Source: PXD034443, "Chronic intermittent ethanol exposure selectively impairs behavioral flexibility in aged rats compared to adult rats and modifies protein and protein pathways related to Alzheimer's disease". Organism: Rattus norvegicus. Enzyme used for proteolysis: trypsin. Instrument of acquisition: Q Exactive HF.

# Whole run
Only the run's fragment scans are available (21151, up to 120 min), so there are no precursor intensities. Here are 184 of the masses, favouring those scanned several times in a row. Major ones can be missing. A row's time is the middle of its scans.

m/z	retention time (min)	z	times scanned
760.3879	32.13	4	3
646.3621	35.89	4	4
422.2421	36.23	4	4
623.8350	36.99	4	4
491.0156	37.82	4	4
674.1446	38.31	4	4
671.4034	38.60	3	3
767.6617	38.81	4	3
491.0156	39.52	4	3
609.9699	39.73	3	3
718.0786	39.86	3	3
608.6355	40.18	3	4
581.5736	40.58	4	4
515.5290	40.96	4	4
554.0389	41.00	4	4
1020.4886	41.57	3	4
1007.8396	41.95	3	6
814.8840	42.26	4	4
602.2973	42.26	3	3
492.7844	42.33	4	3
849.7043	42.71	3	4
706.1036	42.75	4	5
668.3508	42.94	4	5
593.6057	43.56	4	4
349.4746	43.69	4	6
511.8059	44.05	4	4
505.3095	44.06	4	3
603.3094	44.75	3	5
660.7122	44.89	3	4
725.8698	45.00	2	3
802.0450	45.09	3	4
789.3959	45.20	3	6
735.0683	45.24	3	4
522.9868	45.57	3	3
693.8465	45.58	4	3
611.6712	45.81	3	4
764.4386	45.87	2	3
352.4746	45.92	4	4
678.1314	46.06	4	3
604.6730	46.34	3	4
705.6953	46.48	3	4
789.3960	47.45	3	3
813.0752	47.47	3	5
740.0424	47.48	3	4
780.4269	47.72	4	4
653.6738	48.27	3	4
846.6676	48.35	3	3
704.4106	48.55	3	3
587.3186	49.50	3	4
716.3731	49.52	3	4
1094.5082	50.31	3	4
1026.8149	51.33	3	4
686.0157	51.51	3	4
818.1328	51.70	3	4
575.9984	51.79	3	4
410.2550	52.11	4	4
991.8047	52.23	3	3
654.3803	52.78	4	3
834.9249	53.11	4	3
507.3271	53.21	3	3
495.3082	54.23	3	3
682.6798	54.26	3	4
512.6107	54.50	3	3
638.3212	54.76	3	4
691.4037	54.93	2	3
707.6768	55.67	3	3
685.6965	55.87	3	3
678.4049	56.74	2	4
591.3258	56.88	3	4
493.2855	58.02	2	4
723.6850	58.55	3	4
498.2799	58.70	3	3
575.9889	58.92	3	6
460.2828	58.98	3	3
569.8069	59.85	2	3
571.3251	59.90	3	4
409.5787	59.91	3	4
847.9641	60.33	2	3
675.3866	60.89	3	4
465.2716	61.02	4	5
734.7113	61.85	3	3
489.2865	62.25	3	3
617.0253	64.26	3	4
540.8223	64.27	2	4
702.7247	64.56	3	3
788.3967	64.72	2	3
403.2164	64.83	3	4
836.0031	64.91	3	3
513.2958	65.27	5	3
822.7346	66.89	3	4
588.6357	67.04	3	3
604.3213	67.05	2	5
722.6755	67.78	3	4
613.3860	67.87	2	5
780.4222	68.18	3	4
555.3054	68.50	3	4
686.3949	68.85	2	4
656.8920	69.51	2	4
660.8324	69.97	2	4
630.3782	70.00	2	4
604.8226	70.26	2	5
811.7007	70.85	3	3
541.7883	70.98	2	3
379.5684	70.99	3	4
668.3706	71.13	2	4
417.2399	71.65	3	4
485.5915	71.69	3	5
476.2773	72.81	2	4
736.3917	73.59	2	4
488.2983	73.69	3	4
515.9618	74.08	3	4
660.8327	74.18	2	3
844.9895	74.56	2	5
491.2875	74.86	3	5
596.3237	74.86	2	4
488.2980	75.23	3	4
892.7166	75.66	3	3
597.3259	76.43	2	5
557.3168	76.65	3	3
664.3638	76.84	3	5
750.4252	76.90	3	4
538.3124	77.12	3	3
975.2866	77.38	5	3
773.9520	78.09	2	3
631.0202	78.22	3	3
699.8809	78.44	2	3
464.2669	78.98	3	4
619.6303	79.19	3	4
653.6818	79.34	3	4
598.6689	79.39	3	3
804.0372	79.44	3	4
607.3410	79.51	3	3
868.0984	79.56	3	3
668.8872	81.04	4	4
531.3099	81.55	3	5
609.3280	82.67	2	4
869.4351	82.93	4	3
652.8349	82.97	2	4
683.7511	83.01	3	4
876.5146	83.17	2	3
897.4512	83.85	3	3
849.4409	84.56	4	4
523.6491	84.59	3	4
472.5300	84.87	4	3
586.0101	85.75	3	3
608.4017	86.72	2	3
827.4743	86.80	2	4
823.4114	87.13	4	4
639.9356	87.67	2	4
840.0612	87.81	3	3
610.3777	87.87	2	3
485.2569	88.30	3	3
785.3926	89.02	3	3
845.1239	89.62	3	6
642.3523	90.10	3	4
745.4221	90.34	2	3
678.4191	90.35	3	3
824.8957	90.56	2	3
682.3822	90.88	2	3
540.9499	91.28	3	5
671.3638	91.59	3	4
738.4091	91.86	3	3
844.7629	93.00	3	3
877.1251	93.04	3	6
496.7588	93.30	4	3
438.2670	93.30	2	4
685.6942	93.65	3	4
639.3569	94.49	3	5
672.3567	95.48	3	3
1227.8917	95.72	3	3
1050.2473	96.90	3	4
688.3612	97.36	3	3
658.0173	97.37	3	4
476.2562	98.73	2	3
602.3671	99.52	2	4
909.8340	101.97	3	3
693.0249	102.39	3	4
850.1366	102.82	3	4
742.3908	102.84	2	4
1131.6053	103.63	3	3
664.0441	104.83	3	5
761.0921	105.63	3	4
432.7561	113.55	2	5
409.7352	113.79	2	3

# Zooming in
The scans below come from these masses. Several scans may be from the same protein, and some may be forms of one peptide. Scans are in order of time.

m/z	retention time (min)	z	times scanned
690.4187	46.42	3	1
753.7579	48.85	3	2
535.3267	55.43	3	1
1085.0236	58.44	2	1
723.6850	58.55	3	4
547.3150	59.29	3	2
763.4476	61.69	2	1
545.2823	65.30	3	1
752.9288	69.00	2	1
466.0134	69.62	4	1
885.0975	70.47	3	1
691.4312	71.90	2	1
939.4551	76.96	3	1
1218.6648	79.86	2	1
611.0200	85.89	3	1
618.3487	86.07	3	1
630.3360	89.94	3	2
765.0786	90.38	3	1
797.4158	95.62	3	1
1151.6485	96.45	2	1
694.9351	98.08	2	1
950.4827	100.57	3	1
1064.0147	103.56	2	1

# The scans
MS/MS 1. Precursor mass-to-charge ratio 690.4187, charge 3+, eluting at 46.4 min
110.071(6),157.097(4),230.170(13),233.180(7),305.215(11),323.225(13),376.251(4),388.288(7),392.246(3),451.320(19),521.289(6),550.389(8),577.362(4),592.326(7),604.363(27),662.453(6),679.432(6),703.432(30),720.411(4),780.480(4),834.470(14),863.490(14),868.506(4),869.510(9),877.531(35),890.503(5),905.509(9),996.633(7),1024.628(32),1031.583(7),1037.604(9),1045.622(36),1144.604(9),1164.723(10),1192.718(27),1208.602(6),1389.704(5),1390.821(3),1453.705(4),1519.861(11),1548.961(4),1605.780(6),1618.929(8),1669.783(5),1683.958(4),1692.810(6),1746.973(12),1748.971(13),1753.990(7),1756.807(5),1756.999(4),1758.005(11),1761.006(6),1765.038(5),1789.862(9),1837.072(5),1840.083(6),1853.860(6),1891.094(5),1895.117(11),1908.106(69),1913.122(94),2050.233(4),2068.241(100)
Ranking: {"(tmtpro)-SEAK(tmtpro)PAPTEVK(tmtpro)": 0.99}
From: Neural cell adhesion molecule 1 (Ncam1, P13596)
Marked peaks:
- y1, 451.320
- y2, 550.389
- y3, 679.432
- y4, 780.480
- y5, 877.531
- y7, 1045.622
- y9, 1548.961
- b1, 392.246
- b2, 521.289
- b3, 592.326
- b4, 1024.628
- b6, 1192.718
- b8, 1390.821
- b9, 1519.861
- b10, 1618.929
- a4, 996.633
- a6, 1164.723
- whole tag, 305.215

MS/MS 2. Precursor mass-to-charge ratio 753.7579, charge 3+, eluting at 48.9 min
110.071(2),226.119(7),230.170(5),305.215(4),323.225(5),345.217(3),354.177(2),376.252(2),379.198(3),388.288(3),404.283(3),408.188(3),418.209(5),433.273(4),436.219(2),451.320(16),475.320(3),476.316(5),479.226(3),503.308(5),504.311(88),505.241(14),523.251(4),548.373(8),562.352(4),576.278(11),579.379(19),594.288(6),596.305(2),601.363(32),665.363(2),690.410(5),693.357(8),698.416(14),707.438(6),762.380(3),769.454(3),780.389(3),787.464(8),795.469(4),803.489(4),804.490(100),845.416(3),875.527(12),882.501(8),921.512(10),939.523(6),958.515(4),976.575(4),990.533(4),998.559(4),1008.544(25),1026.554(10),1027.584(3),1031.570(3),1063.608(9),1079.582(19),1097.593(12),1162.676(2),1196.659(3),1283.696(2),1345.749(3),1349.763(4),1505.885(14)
Ranking: {"(tmtpro)-AGAPPPSGSAVSTAPQQK(tmtpro)": 0.99}
From: non-specific serine/threonine protein kinase (Srpk2, A0A8I6GM61)
Marked peaks:
- y1, 451.320
- y2, 579.379
- y3, 707.438
- y4, 804.490
- y5, 875.527
- y6, 976.575
- y7, 1063.608
- y8, 1162.676
- b1, 376.252
- b2, 433.273
- b3, 504.311
- b4, 601.363
- b5, 698.416
- b6, 795.469
- b7, 882.501
- b8, 939.523
- b9, 1026.554
- b10, 1097.593
- b11, 1196.659
- b12, 1283.696
- y2-NH3, 562.352
- y3-NH3, 690.410
- y4-NH3, 787.464
- b8-H2O, 921.512
- b9-H2O, 1008.544
- b10-H2O, 1079.582
- a3, 476.316
- a9, 998.559
- PQ internal, 226.119
- PQQ internal, 354.177
- PPPS internal, 379.198
- PPPSG internal, 436.219
- PPPSGS internal, 523.251
- whole tag, 305.215

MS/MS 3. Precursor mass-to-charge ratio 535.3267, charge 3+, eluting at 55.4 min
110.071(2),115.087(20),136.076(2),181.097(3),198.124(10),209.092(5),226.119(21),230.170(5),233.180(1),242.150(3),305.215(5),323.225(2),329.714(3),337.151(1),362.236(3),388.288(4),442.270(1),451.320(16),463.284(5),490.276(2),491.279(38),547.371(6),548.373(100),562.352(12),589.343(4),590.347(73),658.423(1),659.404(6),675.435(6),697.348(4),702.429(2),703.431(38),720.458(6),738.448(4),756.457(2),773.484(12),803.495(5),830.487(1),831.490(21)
Ranking: {"(tmtpro)-GEVLQPQPK(tmtpro)": 0.99}
From: Catechol-O-methyltransferase domain containing 1 (Comtd1, A0A8I6A9G9)
Marked peaks:
- y1, 451.320
- y2, 548.373
- y4, 773.484
- b1, 362.236
- b2, 491.279
- b3, 590.347
- b4, 703.431
- b5, 831.490
- y3-H2O, 658.423
- y3-NH3, 659.404
- y4-NH3, 756.457
- a2, 463.284
- a3, 562.352
- a4, 675.435
- a5, 803.495
- QP-CO internal, 198.124
- QP internal, 226.119
- LQ internal, 242.150
- whole tag, 305.215

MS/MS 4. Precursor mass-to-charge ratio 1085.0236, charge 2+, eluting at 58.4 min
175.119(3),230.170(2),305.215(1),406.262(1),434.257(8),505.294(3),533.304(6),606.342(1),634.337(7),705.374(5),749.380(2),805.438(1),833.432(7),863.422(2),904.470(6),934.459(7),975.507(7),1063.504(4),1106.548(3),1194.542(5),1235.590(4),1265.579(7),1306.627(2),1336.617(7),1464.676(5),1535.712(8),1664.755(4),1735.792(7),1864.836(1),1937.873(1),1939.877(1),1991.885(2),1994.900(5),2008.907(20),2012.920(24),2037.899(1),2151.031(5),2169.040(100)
Ranking: {"(tmtpro)-EAEAQAAMEANSEGSLTR": 0.99}
From: Complexin-1 (Cplx1, P63041)
Marked peaks:
- y1, 175.119
- y5, 533.304
- y7, 749.380
- y8, 863.422
- y9, 934.459
- y10, 1063.504
- y11, 1194.542
- y12, 1265.579
- y13, 1336.617
- y14, 1464.676
- y15, 1535.712
- y16, 1664.755
- y17, 1735.792
- b1, 434.257
- b2, 505.294
- b3, 634.337
- b4, 705.374
- b5, 833.432
- b6, 904.470
- b7, 975.507
- b8, 1106.548
- b9, 1235.590
- b10, 1306.627
- a1, 406.262
- a3, 606.342
- a5, 805.438
- precursor, 2169.040
- whole tag, 305.215

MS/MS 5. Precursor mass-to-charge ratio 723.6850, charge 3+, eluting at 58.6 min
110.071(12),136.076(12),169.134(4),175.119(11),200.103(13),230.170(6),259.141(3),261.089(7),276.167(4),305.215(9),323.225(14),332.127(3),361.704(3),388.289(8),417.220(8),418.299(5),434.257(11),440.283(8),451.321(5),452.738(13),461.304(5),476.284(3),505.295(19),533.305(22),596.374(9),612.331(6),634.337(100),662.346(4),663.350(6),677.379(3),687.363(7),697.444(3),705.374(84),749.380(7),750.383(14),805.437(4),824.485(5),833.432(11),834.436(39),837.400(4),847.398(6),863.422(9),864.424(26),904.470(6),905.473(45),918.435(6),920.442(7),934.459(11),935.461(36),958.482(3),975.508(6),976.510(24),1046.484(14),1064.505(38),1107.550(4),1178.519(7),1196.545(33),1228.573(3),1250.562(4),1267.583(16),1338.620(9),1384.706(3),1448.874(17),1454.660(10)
Same neutral mass as scan 4, at another charge and at about the same time. Recurring here: that scan's b5, b6, b7, y1, y5, y7, y8 and y9.
Ranking: {"(tmtpro)-EAEAQAAMEANSEGSLTR": 0.99}
From: Complexin-1 (Cplx1, P63041)
Marked peaks:
- y1, 175.119
- y2, 276.167
- y4, 476.284
- y5, 533.305
- y6, 662.346
- y7, 749.380
- y8, 863.422
- y9, 934.459
- b1, 434.257
- b2, 505.295
- b3, 634.337
- b4, 705.374
- b5, 833.432
- b6, 904.470
- b7, 975.508
- y2-NH3, 259.141
- y10-NH3, 1046.484
- b4-H2O, 687.363
- b7-NH3, 958.482
- a4, 677.379
- a5, 805.437
- AME internal, 332.127
- whole tag, 305.215

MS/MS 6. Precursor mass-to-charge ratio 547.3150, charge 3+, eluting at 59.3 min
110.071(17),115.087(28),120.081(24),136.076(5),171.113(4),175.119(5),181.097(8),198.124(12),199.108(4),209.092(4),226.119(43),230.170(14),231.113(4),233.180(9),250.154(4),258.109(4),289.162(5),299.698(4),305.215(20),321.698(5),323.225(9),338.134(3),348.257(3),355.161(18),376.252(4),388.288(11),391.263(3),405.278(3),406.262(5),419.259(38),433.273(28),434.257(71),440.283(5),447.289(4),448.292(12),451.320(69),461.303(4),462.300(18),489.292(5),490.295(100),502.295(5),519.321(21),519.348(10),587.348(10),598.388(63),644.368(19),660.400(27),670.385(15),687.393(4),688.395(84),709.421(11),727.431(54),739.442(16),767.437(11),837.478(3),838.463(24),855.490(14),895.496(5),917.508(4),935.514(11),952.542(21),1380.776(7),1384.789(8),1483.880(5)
Ranking: {"(tmtpro)-NAPTPQEFK(tmtpro)": 0.99}
From: Neural cell adhesion molecule 1 (Ncam1, P13596)
Marked peaks:
- y1, 451.320
- y2, 598.388
- y2 2+, 299.698
- y3, 727.431
- y4, 855.490
- y5, 952.542
- b1, 419.259
- b2, 490.295
- b3, 587.348
- b4, 688.395
- y3-H2O, 709.421
- y4-H2O, 837.478
- y4-NH3, 838.463
- y5-NH3, 935.514
- b4-H2O, 670.385
- b5-H2O, 767.437
- b6-H2O, 895.496
- a1, 391.263
- a2, 462.300
- a4, 660.400
- PT-CO internal, 171.113
- PT-H2O internal, 181.097
- PQ-CO internal, 198.124
- PT internal, 199.108
- PQ internal, 226.119
- QE internal, 258.109
- PQE internal, 355.161
- imm F, 120.081
- whole tag, 305.215

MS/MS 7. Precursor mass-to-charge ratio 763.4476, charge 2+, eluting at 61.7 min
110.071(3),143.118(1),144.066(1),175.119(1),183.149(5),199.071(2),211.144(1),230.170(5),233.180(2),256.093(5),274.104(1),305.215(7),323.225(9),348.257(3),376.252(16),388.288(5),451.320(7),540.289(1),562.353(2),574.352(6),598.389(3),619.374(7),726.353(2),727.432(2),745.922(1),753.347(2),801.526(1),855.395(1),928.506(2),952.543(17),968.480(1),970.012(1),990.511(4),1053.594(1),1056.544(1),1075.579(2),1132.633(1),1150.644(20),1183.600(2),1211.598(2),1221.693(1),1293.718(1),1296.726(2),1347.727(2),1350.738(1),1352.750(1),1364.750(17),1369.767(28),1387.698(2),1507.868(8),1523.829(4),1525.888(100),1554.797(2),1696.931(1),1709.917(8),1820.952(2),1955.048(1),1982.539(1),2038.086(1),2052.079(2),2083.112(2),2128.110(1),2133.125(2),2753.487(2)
Compared with scan 6, the neutral mass is about 114.04 Da lighter. The peaks in common include that scan's y1, y2, y3 and y5. Shifted by that mass: that scan's b2 to 376.252 (b1 here), b4 to 574.352 (b3 here).
Ranking: {"(tmtpro)-APTPQEFK(tmtpro)": 0.99}
From: Neural cell adhesion molecule 1 (Ncam1, P13596)
Marked peaks:
- y1, 451.320
- y2, 598.389
- y3, 727.432
- y5, 952.543
- y6, 1053.594
- y7, 1150.644
- b1, 376.252
- b3, 574.352
- b6, 928.506
- b7, 1075.579
- y7-H2O, 1132.633
- a1, 348.257
- precursor, 1525.888
- whole tag, 305.215

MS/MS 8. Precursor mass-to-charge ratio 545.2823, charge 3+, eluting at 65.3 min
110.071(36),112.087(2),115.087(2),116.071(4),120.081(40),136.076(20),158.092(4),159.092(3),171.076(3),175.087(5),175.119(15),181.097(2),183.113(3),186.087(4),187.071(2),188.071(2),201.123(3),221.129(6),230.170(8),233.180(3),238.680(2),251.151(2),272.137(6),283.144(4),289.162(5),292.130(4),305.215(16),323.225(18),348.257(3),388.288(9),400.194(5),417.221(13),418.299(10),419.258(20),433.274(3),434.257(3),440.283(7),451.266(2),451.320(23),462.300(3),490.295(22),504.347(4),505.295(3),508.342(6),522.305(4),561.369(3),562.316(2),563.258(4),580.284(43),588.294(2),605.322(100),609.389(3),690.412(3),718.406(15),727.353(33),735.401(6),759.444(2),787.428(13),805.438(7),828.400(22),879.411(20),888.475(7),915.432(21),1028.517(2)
Ranking: {"(tmtpro)-NADLSTFYQNR with an M+1 precursor": 0.99}
From: Mitochondrial import receptor subunit TOM70 (Tomm70, Q75Q39)
Marked peaks:
- y1, 175.119
- y2, 289.162
- y3, 417.221
- y4, 580.284
- y5, 727.353
- y6, 828.400
- y7, 915.432
- y8, 1028.517
- b1, 419.258
- b2, 490.295
- b3, 605.322
- b4, 718.406
- b5, 805.438
- y1-NH3, 158.092
- y2-NH3, 272.137
- y3-NH3, 400.194
- y4-NH3, 563.258
- b3-NH3, 588.294
- b5-H2O, 787.428
- b6-H2O, 888.475
- a2, 462.300
- a4, 690.412
- LS-H2O internal, 183.113
- AD internal, 187.071
- LS internal, 201.123
- YQ internal, 292.130
- imm R-NH3, 112.087
- imm F, 120.081
- imm Y, 136.076
- whole tag, 305.215

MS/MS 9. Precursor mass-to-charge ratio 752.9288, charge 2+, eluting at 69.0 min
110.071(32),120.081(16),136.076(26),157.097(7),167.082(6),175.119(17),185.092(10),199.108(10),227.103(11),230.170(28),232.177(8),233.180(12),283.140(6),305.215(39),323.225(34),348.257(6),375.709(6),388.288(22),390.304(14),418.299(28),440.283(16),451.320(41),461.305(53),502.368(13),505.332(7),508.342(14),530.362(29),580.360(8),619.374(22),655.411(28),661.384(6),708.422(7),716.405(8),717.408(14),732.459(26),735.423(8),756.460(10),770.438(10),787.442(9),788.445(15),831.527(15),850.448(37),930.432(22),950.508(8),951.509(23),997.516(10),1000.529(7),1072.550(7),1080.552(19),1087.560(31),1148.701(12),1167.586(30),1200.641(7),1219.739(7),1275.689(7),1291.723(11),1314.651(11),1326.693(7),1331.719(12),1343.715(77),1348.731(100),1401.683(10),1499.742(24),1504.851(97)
Ranking: {"(tmtpro)-ISTEDFGK(tmtpro)": 0.99}
From: AP-4 complex subunit epsilon (Ap4e1, A0ABK0M9P9)
Marked peaks:
- y1, 451.320
- y2, 508.342
- y3, 655.411
- y4, 770.438
- y6, 1000.529
- y7, 1087.560
- b1, 418.299
- b2, 505.332
- b4, 735.423
- b5, 850.448
- b6, 997.516
- b4-H2O, 717.408
- a1, 390.304
- precursor, 1504.851
- imm F, 120.081
- whole tag, 305.215

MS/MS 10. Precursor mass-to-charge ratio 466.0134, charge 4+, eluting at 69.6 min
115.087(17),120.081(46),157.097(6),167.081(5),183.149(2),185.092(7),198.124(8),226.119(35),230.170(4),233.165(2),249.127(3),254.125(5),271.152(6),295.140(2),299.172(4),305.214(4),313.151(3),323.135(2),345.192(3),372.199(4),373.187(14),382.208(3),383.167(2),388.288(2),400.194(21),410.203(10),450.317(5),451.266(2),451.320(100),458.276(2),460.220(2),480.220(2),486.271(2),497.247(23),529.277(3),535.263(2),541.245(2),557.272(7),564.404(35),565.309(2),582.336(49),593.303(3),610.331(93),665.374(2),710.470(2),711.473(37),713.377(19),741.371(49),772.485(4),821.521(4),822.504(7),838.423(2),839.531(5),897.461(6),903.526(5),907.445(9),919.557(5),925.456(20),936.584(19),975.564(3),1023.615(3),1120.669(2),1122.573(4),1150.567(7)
Ranking: {"NREPLMPSPQFIK(tmtpro)": 0.99}
From: Mitochondrial import receptor subunit TOM70 (Tomm70, Q75Q39)
Marked peaks:
- y1, 451.320
- y2, 564.404
- y3, 711.473
- y4, 839.531
- y5, 936.584
- y6, 1023.615
- y7, 1120.669
- b2, 271.152
- b3, 400.194
- b4, 497.247
- b4 2+, 249.127
- b5, 610.331
- b6, 741.371
- b7, 838.423
- b8, 925.456
- b10, 1150.567
- y4-H2O, 821.521
- y4-NH3, 822.504
- y5-NH3, 919.557
- b2-NH3, 254.125
- b3-NH3, 383.167
- b4-NH3, 480.220
- b5-NH3, 593.303
- b8-H2O, 907.445
- a3, 372.199
- a5, 582.336
- a6, 713.377
- a8, 897.461
- a10, 1122.573
- PS-CO internal, 157.097
- PS-H2O internal, 167.081
- PS internal, 185.092
- PQ-CO internal, 198.124
- PQ internal, 226.119
- SPQ-H2O internal, 295.140
- SPQ internal, 313.151
- PQF internal, 373.187
- PSPQ internal, 410.203
- SPQF internal, 460.220
- PQFI internal, 486.271
- PSPQF internal, 557.272
- imm F, 120.081
- whole tag, 305.214

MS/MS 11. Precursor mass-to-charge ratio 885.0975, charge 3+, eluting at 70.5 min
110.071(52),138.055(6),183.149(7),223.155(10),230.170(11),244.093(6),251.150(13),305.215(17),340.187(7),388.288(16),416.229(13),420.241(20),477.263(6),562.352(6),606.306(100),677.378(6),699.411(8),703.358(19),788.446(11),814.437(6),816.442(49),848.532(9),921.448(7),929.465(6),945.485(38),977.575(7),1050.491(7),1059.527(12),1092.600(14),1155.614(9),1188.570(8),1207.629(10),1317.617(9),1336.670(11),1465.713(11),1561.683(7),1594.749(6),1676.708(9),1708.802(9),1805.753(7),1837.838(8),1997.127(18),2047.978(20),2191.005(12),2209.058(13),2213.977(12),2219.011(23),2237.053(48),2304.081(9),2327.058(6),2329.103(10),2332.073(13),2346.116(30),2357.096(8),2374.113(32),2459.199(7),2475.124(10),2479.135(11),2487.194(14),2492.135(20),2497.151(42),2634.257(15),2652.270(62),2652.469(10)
Ranking: {"(tmtpro)-DGEPIENEEEDDEK(tmtpro)HIF": 0.99}
From: Neural cell adhesion molecule 1 (Ncam1, P13596)
Marked peaks:
- y3, 416.229
- y4, 848.532
- y5, 977.575
- y6, 1092.600
- y7, 1207.629
- y8, 1336.670
- y9, 1465.713
- y10, 1594.749
- y11, 1708.802
- y12, 1837.838
- y14, 2047.978
- b1, 420.241
- b2, 477.263
- b3, 606.306
- b4, 703.358
- b5, 816.442
- b6, 945.485
- b7, 1059.527
- b8, 1188.570
- b9, 1317.617
- b11, 1561.683
- b12, 1676.708
- b13, 1805.753
- b15-H2O, 2357.096
- a5, 788.446
- HI-CO internal, 223.155
- EN internal, 244.093
- HI internal, 251.150
- EPI internal, 340.187
- EK(tmtpro) internal, 562.352
- DEK(tmtpro) internal, 677.378
- EK(tmtpro)H internal, 699.411
- DEK(tmtpro)H internal, 814.437
- imm H, 110.071
- whole tag, 305.215

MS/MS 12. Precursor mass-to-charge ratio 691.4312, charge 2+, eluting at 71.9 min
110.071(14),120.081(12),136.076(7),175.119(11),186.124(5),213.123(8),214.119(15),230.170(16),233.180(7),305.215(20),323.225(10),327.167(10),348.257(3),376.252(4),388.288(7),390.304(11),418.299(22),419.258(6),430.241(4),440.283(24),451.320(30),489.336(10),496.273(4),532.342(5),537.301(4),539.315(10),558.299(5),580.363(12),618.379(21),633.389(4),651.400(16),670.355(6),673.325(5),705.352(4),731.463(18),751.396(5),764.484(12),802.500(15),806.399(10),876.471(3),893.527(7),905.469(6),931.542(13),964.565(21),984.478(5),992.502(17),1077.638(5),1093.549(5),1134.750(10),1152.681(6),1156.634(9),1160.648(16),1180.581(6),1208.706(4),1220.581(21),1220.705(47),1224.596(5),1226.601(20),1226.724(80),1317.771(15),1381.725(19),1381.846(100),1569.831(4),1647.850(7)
Ranking: {"(tmtpro)-IAELAEK(tmtpro)": 0.99}
From: AP-4 complex subunit epsilon (Ap4e1, A0ABK0M9P9)
Marked peaks:
- y1, 451.320
- y2, 580.363
- y3, 651.400
- y4, 764.484
- y5, 893.527
- y6, 964.565
- b1, 418.299
- b2, 489.336
- b3, 618.379
- b4, 731.463
- b5, 802.500
- b6, 931.542
- y3-H2O, 633.389
- a1, 390.304
- precursor, 1381.846
- whole tag, 305.215

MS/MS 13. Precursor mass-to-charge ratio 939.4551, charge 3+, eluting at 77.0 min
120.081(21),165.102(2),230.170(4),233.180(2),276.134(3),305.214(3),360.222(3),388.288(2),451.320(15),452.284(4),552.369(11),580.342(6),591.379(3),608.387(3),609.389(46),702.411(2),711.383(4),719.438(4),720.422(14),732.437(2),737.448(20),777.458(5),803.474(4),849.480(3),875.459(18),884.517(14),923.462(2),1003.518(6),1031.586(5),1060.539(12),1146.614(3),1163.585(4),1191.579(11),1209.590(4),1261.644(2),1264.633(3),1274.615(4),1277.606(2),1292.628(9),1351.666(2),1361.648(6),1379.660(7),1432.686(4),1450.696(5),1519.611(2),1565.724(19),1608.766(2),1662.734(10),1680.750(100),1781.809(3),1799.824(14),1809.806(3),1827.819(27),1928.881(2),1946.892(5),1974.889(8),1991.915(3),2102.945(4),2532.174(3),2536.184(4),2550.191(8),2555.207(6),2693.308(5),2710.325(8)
Ranking: unknown

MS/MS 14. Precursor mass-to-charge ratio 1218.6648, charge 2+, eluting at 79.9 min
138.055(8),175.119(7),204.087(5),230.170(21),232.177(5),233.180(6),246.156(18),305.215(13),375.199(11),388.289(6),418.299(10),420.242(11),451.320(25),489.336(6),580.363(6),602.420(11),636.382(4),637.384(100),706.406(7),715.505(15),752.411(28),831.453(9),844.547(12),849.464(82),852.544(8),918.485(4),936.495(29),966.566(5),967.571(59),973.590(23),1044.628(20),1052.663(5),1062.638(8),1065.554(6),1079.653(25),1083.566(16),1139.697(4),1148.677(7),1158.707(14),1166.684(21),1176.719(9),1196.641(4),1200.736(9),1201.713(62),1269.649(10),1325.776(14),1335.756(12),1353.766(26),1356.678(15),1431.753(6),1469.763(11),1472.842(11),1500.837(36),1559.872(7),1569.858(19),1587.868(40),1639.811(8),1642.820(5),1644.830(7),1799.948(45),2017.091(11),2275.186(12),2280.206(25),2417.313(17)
Ranking: {"(tmtpro)-DK(tmtpro)DISWFSPN(deam)GEK(tmtpro)": 0.99}
From: Neural cell adhesion molecule 1 (Ncam1, P13596)
Marked peaks:
- y1, 451.320
- y2, 580.363
- y3, 637.384
- y4, 752.411
- y5, 849.464
- y6, 936.495
- y7, 1083.566
- y8, 1269.649
- y9, 1356.678
- y10, 1469.763
- y12, 2017.091
- b1, 420.242
- b2, 852.544
- b3, 967.571
- b6, 1353.766
- b7, 1500.837
- b8, 1587.868
- b10, 1799.948
- y5-H2O, 831.453
- y6-H2O, 918.485
- y7-H2O, 1065.554
- b4-H2O, 1062.638
- b6-H2O, 1335.756
- b8-H2O, 1569.858
- a6, 1325.776
- a7, 1472.842
- a8, 1559.872
- whole tag, 305.215

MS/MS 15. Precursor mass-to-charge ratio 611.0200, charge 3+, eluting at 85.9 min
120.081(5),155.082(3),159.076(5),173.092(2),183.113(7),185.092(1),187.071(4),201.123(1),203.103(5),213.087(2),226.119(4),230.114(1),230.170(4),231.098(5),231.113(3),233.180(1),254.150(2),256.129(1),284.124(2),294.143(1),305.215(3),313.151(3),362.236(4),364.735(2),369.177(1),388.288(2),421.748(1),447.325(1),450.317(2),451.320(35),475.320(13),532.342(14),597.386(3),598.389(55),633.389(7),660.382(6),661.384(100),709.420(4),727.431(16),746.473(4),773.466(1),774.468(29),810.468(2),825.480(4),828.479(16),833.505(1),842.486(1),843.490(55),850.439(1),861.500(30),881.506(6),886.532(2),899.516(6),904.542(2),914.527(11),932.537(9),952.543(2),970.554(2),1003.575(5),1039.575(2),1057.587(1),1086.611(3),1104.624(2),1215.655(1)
Ranking: {"(tmtpro)-GLGEISAATEFK(tmtpro)": 0.99}
From: Neural cell adhesion molecule 1 (Ncam1, P13596)
Marked peaks:
- y1, 451.320
- y2, 598.389
- y3, 727.431
- y4, 828.479
- y5, 899.516
- y6, 970.554
- y7, 1057.587
- b1, 362.236
- b2, 475.320
- b3, 532.342
- b4, 661.384
- b5, 774.468
- b6, 861.500
- b7, 932.537
- b8, 1003.575
- b9, 1104.624
- y3-H2O, 709.420
- y4-H2O, 810.468
- y5-H2O, 881.506
- y6-H2O, 952.543
- y7-H2O, 1039.575
- b6-H2O, 843.490
- b7-H2O, 914.527
- b9-H2O, 1086.611
- b10-H2O, 1215.655
- a2, 447.325
- a4, 633.389
- a5, 746.473
- a6, 833.505
- a7, 904.542
- AT-H2O internal, 155.082
- SA internal, 159.076
- AT internal, 173.092
- IS-H2O internal, 183.113
- GE internal, 187.071
- IS internal, 201.123
- TE-CO internal, 203.103
- TE-H2O internal, 213.087
- SAA internal, 230.114
- TE internal, 231.098
- imm F, 120.081
- whole tag, 305.215

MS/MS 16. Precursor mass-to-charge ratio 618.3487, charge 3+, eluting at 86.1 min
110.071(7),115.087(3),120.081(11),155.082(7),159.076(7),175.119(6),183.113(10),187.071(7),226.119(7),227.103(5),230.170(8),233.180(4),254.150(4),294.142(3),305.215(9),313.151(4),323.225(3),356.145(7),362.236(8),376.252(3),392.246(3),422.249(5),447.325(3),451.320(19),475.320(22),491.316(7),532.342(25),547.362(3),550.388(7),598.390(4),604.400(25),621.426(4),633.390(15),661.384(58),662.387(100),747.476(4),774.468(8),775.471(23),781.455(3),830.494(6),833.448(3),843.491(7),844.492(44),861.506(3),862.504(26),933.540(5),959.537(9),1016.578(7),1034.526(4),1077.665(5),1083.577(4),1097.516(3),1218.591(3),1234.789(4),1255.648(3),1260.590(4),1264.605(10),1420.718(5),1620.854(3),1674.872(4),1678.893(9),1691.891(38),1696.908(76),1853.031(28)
Against scan 15, this peptide measures about 21.99 Da heavier. The peaks in common include scan 15's b1, b2, b3, b4, b5, b6, y1 and y2.
Ranking: {"(tmtpro)-GLGEISAATEFK(tmtpro) plus a sodium ion in place of a proton (+21.982 Da), site not determined": 0.90}
From: Neural cell adhesion molecule 1 (Ncam1, P13596)
Marked peaks:
- y1, 451.320
- y2, 598.390
- b1, 362.236
- b2, 475.320
- b3, 532.342
- b4, 661.384
- b5, 774.468
- b6, 861.506
- b10, 1255.648
- b6-H2O, 843.491
- a2, 447.325
- a4, 633.390
- precursor, 1853.031
- imm F, 120.081
- whole tag, 305.215

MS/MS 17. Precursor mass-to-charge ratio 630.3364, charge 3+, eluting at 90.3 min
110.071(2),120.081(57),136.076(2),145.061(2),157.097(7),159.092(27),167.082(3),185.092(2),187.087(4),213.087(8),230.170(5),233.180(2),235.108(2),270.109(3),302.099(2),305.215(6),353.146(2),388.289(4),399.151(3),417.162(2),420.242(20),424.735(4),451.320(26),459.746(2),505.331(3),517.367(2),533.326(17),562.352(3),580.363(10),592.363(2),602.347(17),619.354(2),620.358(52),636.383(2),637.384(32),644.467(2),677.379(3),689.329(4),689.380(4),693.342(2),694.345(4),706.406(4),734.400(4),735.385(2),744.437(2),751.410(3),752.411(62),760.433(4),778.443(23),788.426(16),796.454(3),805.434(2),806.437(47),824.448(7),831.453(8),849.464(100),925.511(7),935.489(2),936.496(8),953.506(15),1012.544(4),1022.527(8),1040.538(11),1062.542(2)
Compared with scan 14, this peptide measures about 547.33 Da lighter. Shared peaks include scan 14's b1, y1, y2, y3, y4, y5 and y6. Moved by the same mass: scan 14's b6 to 806.437 (b4 here), b7 to 953.506 (b5 here), b8 to 1040.538 (b6 here).
Ranking: {"(tmtpro)-DISWFSPN(deam)GEK(tmtpro)": 0.99}
From: Neural cell adhesion molecule 1 (Ncam1, P13596)
Marked peaks:
- y1, 451.320
- y2, 580.363
- y3, 637.384
- y4, 752.411
- y5, 849.464
- y6, 936.496
- y10 2+, 735.385
- b1, 420.242
- b2, 533.326
- b3, 620.358
- b4, 806.437
- b5, 953.506
- b6, 1040.538
- y2-H2O, 562.352
- y4-H2O, 734.400
- y5-H2O, 831.453
- y6-H2O 2+, 459.746
- b3-H2O, 602.347
- b4-H2O, 788.426
- b5-H2O, 935.489
- b6-H2O, 1022.527
- a2, 505.331
- a3, 592.363
- a4, 778.443
- a5, 925.511
- a6, 1012.544
- SP-CO internal, 157.097
- SP-H2O internal, 167.082
- SP internal, 185.092
- PN(deam) internal, 213.087
- FS internal, 235.108
- PN(deam)G internal, 270.109
- N(deam)GE internal, 302.099
- PN(deam)GE internal, 399.151
- imm F, 120.081
- imm W, 159.092
- whole tag, 305.215

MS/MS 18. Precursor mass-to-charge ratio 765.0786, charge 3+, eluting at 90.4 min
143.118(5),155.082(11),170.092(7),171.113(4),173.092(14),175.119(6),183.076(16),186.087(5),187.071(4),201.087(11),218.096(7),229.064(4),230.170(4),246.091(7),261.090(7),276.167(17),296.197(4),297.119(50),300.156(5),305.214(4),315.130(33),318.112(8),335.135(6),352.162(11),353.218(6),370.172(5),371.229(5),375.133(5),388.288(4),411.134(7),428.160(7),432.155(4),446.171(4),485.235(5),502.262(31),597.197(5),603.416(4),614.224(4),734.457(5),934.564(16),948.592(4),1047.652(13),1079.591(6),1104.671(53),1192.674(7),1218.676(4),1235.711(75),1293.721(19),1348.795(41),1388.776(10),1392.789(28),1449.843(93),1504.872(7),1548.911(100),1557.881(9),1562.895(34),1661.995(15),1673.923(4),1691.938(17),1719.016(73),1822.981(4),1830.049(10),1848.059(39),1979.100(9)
Ranking: {"EANMEGIVTIMGLK(tmtpro)PETR": 0.99}
From: Neural cell adhesion molecule 1 (Ncam1, P13596)
Marked peaks:
- y1, 175.119
- y2, 276.167
- y4, 502.262
- y5, 934.564
- y6, 1047.652
- y7, 1104.671
- y8, 1235.711
- y9, 1348.795
- y10, 1449.843
- y11, 1548.911
- y12, 1661.995
- y13, 1719.016
- y14, 1848.059
- y15, 1979.100
- b2, 201.087
- b3, 315.130
- b4, 446.171
- y4-NH3, 485.235
- y8-NH3, 1218.676
- y14-H2O, 1830.049
- b2-H2O, 183.076
- b3-H2O, 297.119
- b4-H2O, 428.160
- b6-H2O, 614.224
- a2, 173.092
- GI-CO internal, 143.118
- GI internal, 171.113
- AN internal, 186.087
- EG internal, 187.071
- NM-CO internal, 218.096
- NM internal, 246.091
- ME internal, 261.090
- EGI internal, 300.156
- MEG internal, 318.112
- GIVT internal, 371.229
- NME internal, 375.133
- NMEG internal, 432.155
- GLK(tmtpro) internal, 603.416
- MGLK(tmtpro) internal, 734.457
- whole tag, 305.214

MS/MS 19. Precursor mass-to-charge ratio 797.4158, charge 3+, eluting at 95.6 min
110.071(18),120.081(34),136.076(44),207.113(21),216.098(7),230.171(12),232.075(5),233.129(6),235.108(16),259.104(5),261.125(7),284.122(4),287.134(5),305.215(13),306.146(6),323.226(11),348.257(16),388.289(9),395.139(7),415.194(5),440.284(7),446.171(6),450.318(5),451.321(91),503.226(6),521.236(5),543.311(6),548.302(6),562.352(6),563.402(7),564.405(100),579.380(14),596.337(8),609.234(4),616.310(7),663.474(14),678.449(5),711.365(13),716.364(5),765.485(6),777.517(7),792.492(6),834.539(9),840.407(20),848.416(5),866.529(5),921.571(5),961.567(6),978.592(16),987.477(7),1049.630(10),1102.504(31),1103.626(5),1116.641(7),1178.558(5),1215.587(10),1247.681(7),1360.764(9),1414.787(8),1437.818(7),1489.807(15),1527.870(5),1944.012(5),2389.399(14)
Ranking: {"SFANTLVDVC(cam)AYAGSGNVLK(tmtpro)": 0.99}
From: 26S proteasome non-ATPase regulatory subunit 2 (Psmd2, Q4FZT9)
Marked peaks:
- y1, 451.321
- y2, 564.405
- y3, 663.474
- y4, 777.517
- y5, 834.539
- y6, 921.571
- y7, 978.592
- y8, 1049.630
- b2, 235.108
- b3, 306.146
- b5, 521.236
- b8, 848.416
- b11, 1178.558
- y7-NH3, 961.567
- b5-H2O, 503.226
- b6-H2O, 616.310
- b7-NH3, 716.364
- a2, 207.113
- NT internal, 216.098
- C(cam)A internal, 232.075
- SGN internal, 259.104
- ANT internal, 287.134
- C(cam)AY internal, 395.139
- DVC(cam)A internal, 446.171
- imm F, 120.081
- imm Y, 136.076
- whole tag, 305.215

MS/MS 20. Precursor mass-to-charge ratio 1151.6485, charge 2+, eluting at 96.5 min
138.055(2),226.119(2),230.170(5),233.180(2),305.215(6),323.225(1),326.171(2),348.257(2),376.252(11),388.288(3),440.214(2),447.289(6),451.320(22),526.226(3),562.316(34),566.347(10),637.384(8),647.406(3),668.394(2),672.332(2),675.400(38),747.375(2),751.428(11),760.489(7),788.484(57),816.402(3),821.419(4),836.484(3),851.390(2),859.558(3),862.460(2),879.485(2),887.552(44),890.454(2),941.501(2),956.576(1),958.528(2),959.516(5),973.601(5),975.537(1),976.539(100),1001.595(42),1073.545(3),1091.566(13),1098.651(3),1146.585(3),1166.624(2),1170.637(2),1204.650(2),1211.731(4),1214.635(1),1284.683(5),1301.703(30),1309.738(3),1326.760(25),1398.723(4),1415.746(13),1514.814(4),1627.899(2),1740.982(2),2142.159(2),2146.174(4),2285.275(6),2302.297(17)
Ranking: {"(tmtpro)-AADLLVNPLDPQNADK(tmtpro)": 0.99}
From: non-specific serine/threonine protein kinase (Srpk2, A0A8I6GM61)
Marked peaks:
- y1, 451.320
- y2, 566.347
- y3, 637.384
- y4, 751.428
- y5, 879.485
- y6, 976.539
- y7, 1091.566
- y8, 1204.650
- y9, 1301.703
- y10, 1415.746
- y11, 1514.814
- y12, 1627.899
- y13, 1740.982
- b1, 376.252
- b2, 447.289
- b3, 562.316
- b4, 675.400
- b5, 788.484
- b6, 887.552
- b7, 1001.595
- b8, 1098.651
- b9, 1211.731
- b10, 1326.760
- y5-NH3, 862.460
- y6-H2O, 958.528
- y6-NH3, 959.516
- y9-NH3, 1284.683
- y10-NH3, 1398.723
- b10-NH3, 1309.738
- a1, 348.257
- a4, 647.406
- a5, 760.489
- a6, 859.558
- a7, 973.601
- precursor, 2302.297
- PQ internal, 226.119
- PLD internal, 326.171
- NPLD internal, 440.214
- PQNAD internal, 526.226
- whole tag, 305.215

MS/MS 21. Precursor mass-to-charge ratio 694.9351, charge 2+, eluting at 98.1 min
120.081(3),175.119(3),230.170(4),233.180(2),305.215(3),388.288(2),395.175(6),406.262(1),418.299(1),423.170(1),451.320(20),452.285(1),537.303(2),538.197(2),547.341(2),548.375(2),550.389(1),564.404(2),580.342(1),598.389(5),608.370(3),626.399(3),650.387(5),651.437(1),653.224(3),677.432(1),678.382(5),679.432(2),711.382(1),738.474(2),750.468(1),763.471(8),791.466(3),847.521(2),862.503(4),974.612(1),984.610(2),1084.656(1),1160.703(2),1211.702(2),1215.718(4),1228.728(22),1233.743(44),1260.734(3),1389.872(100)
Ranking: {"(tmtpro)-TMLLPLLQR": 0.90}
From: CDP-diacylglycerol--glycerol-3-phosphate 3-phosphatidyltransferase (Pgs1, A6HL41)
Marked peaks:
- y1, 175.119
- y5, 626.399
- b1, 406.262
- b2, 537.303
- b3, 650.387
- b4, 763.471
- whole tag, 305.215
Probably mixed in: (tmtpro)-LEMIAMENPADLK(tmtpro), 3+, precursor 695.05. Ions: y1 451.320, b2 547.341, y2 564.404, b3 678.382, y3 679.432, y4 750.468, b4 791.466, y5 847.521, b5 862.503

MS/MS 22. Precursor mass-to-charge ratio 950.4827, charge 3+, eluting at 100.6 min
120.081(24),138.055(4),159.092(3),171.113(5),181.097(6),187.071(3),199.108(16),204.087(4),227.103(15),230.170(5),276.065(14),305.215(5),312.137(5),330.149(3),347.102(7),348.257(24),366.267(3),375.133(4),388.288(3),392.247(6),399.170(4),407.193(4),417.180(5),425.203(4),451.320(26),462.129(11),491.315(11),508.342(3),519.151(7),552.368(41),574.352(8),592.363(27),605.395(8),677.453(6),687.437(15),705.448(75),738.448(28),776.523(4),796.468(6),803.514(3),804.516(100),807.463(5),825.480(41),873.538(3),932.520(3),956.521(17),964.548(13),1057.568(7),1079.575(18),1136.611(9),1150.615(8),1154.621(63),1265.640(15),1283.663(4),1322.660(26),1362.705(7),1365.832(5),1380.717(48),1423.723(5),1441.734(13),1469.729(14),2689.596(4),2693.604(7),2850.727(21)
Ranking: {"(tmtpro)-SVTLVC(cam)DADGFPEPTMSWTK(tmtpro)": 0.99}
From: Neural cell adhesion molecule 1 (Ncam1, P13596)
Marked peaks:
- y1, 451.320
- y2, 552.368
- y3, 738.448
- y4, 825.480
- y5, 956.521
- y6, 1057.568
- y7, 1154.621
- y8, 1283.663
- y9, 1380.717
- b1, 392.247
- b2, 491.315
- b3, 592.363
- b4, 705.448
- b5, 804.516
- b6, 964.548
- b7, 1079.575
- b8, 1150.615
- b9, 1265.640
- b10, 1322.660
- b11, 1469.729
- y4-H2O, 807.463
- y7-H2O, 1136.611
- y9-H2O, 1362.705
- b3-H2O, 574.352
- b4-H2O, 687.437
- a4, 677.453
- a5, 776.523
- a11, 1441.734
- PT-CO internal, 171.113
- PT-H2O internal, 181.097
- DA internal, 187.071
- PT internal, 199.108
- PE internal, 227.103
- C(cam)D internal, 276.065
- PTM-H2O internal, 312.137
- PTM internal, 330.149
- C(cam)DA internal, 347.102
- VC(cam)D internal, 375.133
- DGFP internal, 417.180
- PEPT internal, 425.203
- C(cam)DAD internal, 462.129
- imm F, 120.081
- imm W, 159.092
- whole tag, 305.215

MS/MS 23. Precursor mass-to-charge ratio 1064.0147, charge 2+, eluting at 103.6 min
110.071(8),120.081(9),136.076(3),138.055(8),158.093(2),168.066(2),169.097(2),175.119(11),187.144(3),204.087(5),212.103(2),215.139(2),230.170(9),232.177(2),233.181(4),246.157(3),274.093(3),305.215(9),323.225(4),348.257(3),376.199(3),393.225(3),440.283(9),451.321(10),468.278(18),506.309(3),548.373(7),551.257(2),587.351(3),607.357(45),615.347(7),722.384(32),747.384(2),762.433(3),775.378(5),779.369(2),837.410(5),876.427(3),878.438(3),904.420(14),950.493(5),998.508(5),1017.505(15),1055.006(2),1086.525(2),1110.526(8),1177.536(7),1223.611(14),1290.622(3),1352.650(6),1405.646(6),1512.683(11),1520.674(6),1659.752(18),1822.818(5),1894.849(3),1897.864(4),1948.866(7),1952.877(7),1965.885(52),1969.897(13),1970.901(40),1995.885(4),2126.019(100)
Ranking: {"(tmtpro)-YFC(cam)ELC(cam)LDDTLFAR": 0.99}
From: RAS protein activator like 2 (Rasal2, A0A8I6AI87)
Marked peaks:
- y1, 175.119
- y2, 246.157
- y3, 393.225
- y4, 506.309
- y5, 607.357
- y6, 722.384
- y7, 837.410
- y8, 950.493
- y9, 1110.526
- y10, 1223.611
- y11, 1352.650
- y12, 1512.683
- y13, 1659.752
- b1, 468.278
- b2, 615.347
- b3, 775.378
- b4, 904.420
- b5, 1017.505
- b6, 1177.536
- b7, 1290.622
- b8, 1405.646
- b9, 1520.674
- y1-NH3, 158.093
- y3-NH3, 376.199
- a1, 440.283
- a2, 587.351
- a3, 747.384
- a4, 876.427
- precursor-H2O 2+, 1055.006
- TL-CO internal, 187.144
- TL internal, 215.139
- imm F, 120.081
- imm Y, 136.076
- whole tag, 305.215

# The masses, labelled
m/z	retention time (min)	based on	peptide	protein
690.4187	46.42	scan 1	(tmtpro)-SEAK(tmtpro)PAPTEVK(tmtpro)	Ncam1
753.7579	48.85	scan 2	(tmtpro)-AGAPPPSGSAVSTAPQQK(tmtpro)	Srpk2
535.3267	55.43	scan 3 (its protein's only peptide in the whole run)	(tmtpro)-GEVLQPQPK(tmtpro)	Comtd1 (rests on one peptide)
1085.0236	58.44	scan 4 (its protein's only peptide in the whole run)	(tmtpro)-EAEAQAAMEANSEGSLTR	Cplx1 (rests on one peptide)
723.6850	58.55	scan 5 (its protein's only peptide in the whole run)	(tmtpro)-EAEAQAAMEANSEGSLTR	Cplx1 (rests on one peptide)
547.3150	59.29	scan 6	(tmtpro)-NAPTPQEFK(tmtpro)	Ncam1
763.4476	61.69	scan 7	(tmtpro)-APTPQEFK(tmtpro)	Ncam1
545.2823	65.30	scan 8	(tmtpro)-NADLSTFYQNR with an M+1 precursor	Tomm70
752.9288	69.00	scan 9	(tmtpro)-ISTEDFGK(tmtpro)	Ap4e1
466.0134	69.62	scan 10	NREPLMPSPQFIK(tmtpro)	Tomm70
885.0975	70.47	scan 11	(tmtpro)-DGEPIENEEEDDEK(tmtpro)HIF	Ncam1
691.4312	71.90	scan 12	(tmtpro)-IAELAEK(tmtpro)	Ap4e1
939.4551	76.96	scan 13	unassigned	-
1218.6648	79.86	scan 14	(tmtpro)-DK(tmtpro)DISWFSPN(deam)GEK(tmtpro)	Ncam1
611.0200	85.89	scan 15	(tmtpro)-GLGEISAATEFK(tmtpro)	Ncam1
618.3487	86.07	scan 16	(tmtpro)-GLGEISAATEFK(tmtpro) with a sodium ion in place of a proton (+21.982 Da) (unlocalised)	Ncam1
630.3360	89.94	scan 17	(tmtpro)-DISWFSPN(deam)GEK(tmtpro)	Ncam1
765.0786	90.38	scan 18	EANMEGIVTIMGLK(tmtpro)PETR	Ncam1
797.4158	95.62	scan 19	SFANTLVDVC(cam)AYAGSGNVLK(tmtpro)	Psmd2
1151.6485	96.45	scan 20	(tmtpro)-AADLLVNPLDPQNADK(tmtpro)	Srpk2
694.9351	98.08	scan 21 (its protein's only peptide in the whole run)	(tmtpro)-TMLLPLLQR	Pgs1 (rests on one peptide)
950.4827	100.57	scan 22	(tmtpro)-SVTLVC(cam)DADGFPEPTMSWTK(tmtpro)	Ncam1
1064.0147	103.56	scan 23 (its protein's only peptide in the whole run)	(tmtpro)-YFC(cam)ELC(cam)LDDTLFAR	Rasal2 (rests on one peptide)

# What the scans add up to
- Scans 1, 6, 7, 11, 14, 15, 16, 17, 18 and 22: 9 peptides of Neural cell adhesion molecule 1 (Ncam1, P13596). These scans cover residues 49-61, 122-130, 230-266, 565-582, 594-605 and 832-842 of its 858 residues.
- Scans 2 and 20: 2 peptides of non-specific serine/threonine protein kinase (Srpk2, A0A8I6GM61). These scans cover residues 406-423 and 667-682 of its 847 residues.
- Scans 8 and 10: 2 peptides of Mitochondrial import receptor subunit TOM70 (Tomm70, Q75Q39). These scans cover residues 151-161 and 248-260 of its 610 residues.
- Scans 9 and 12: 2 peptides of AP-4 complex subunit epsilon (Ap4e1, A0ABK0M9P9). These scans cover residues 432-438 and 1029-1036 of its 1130 residues.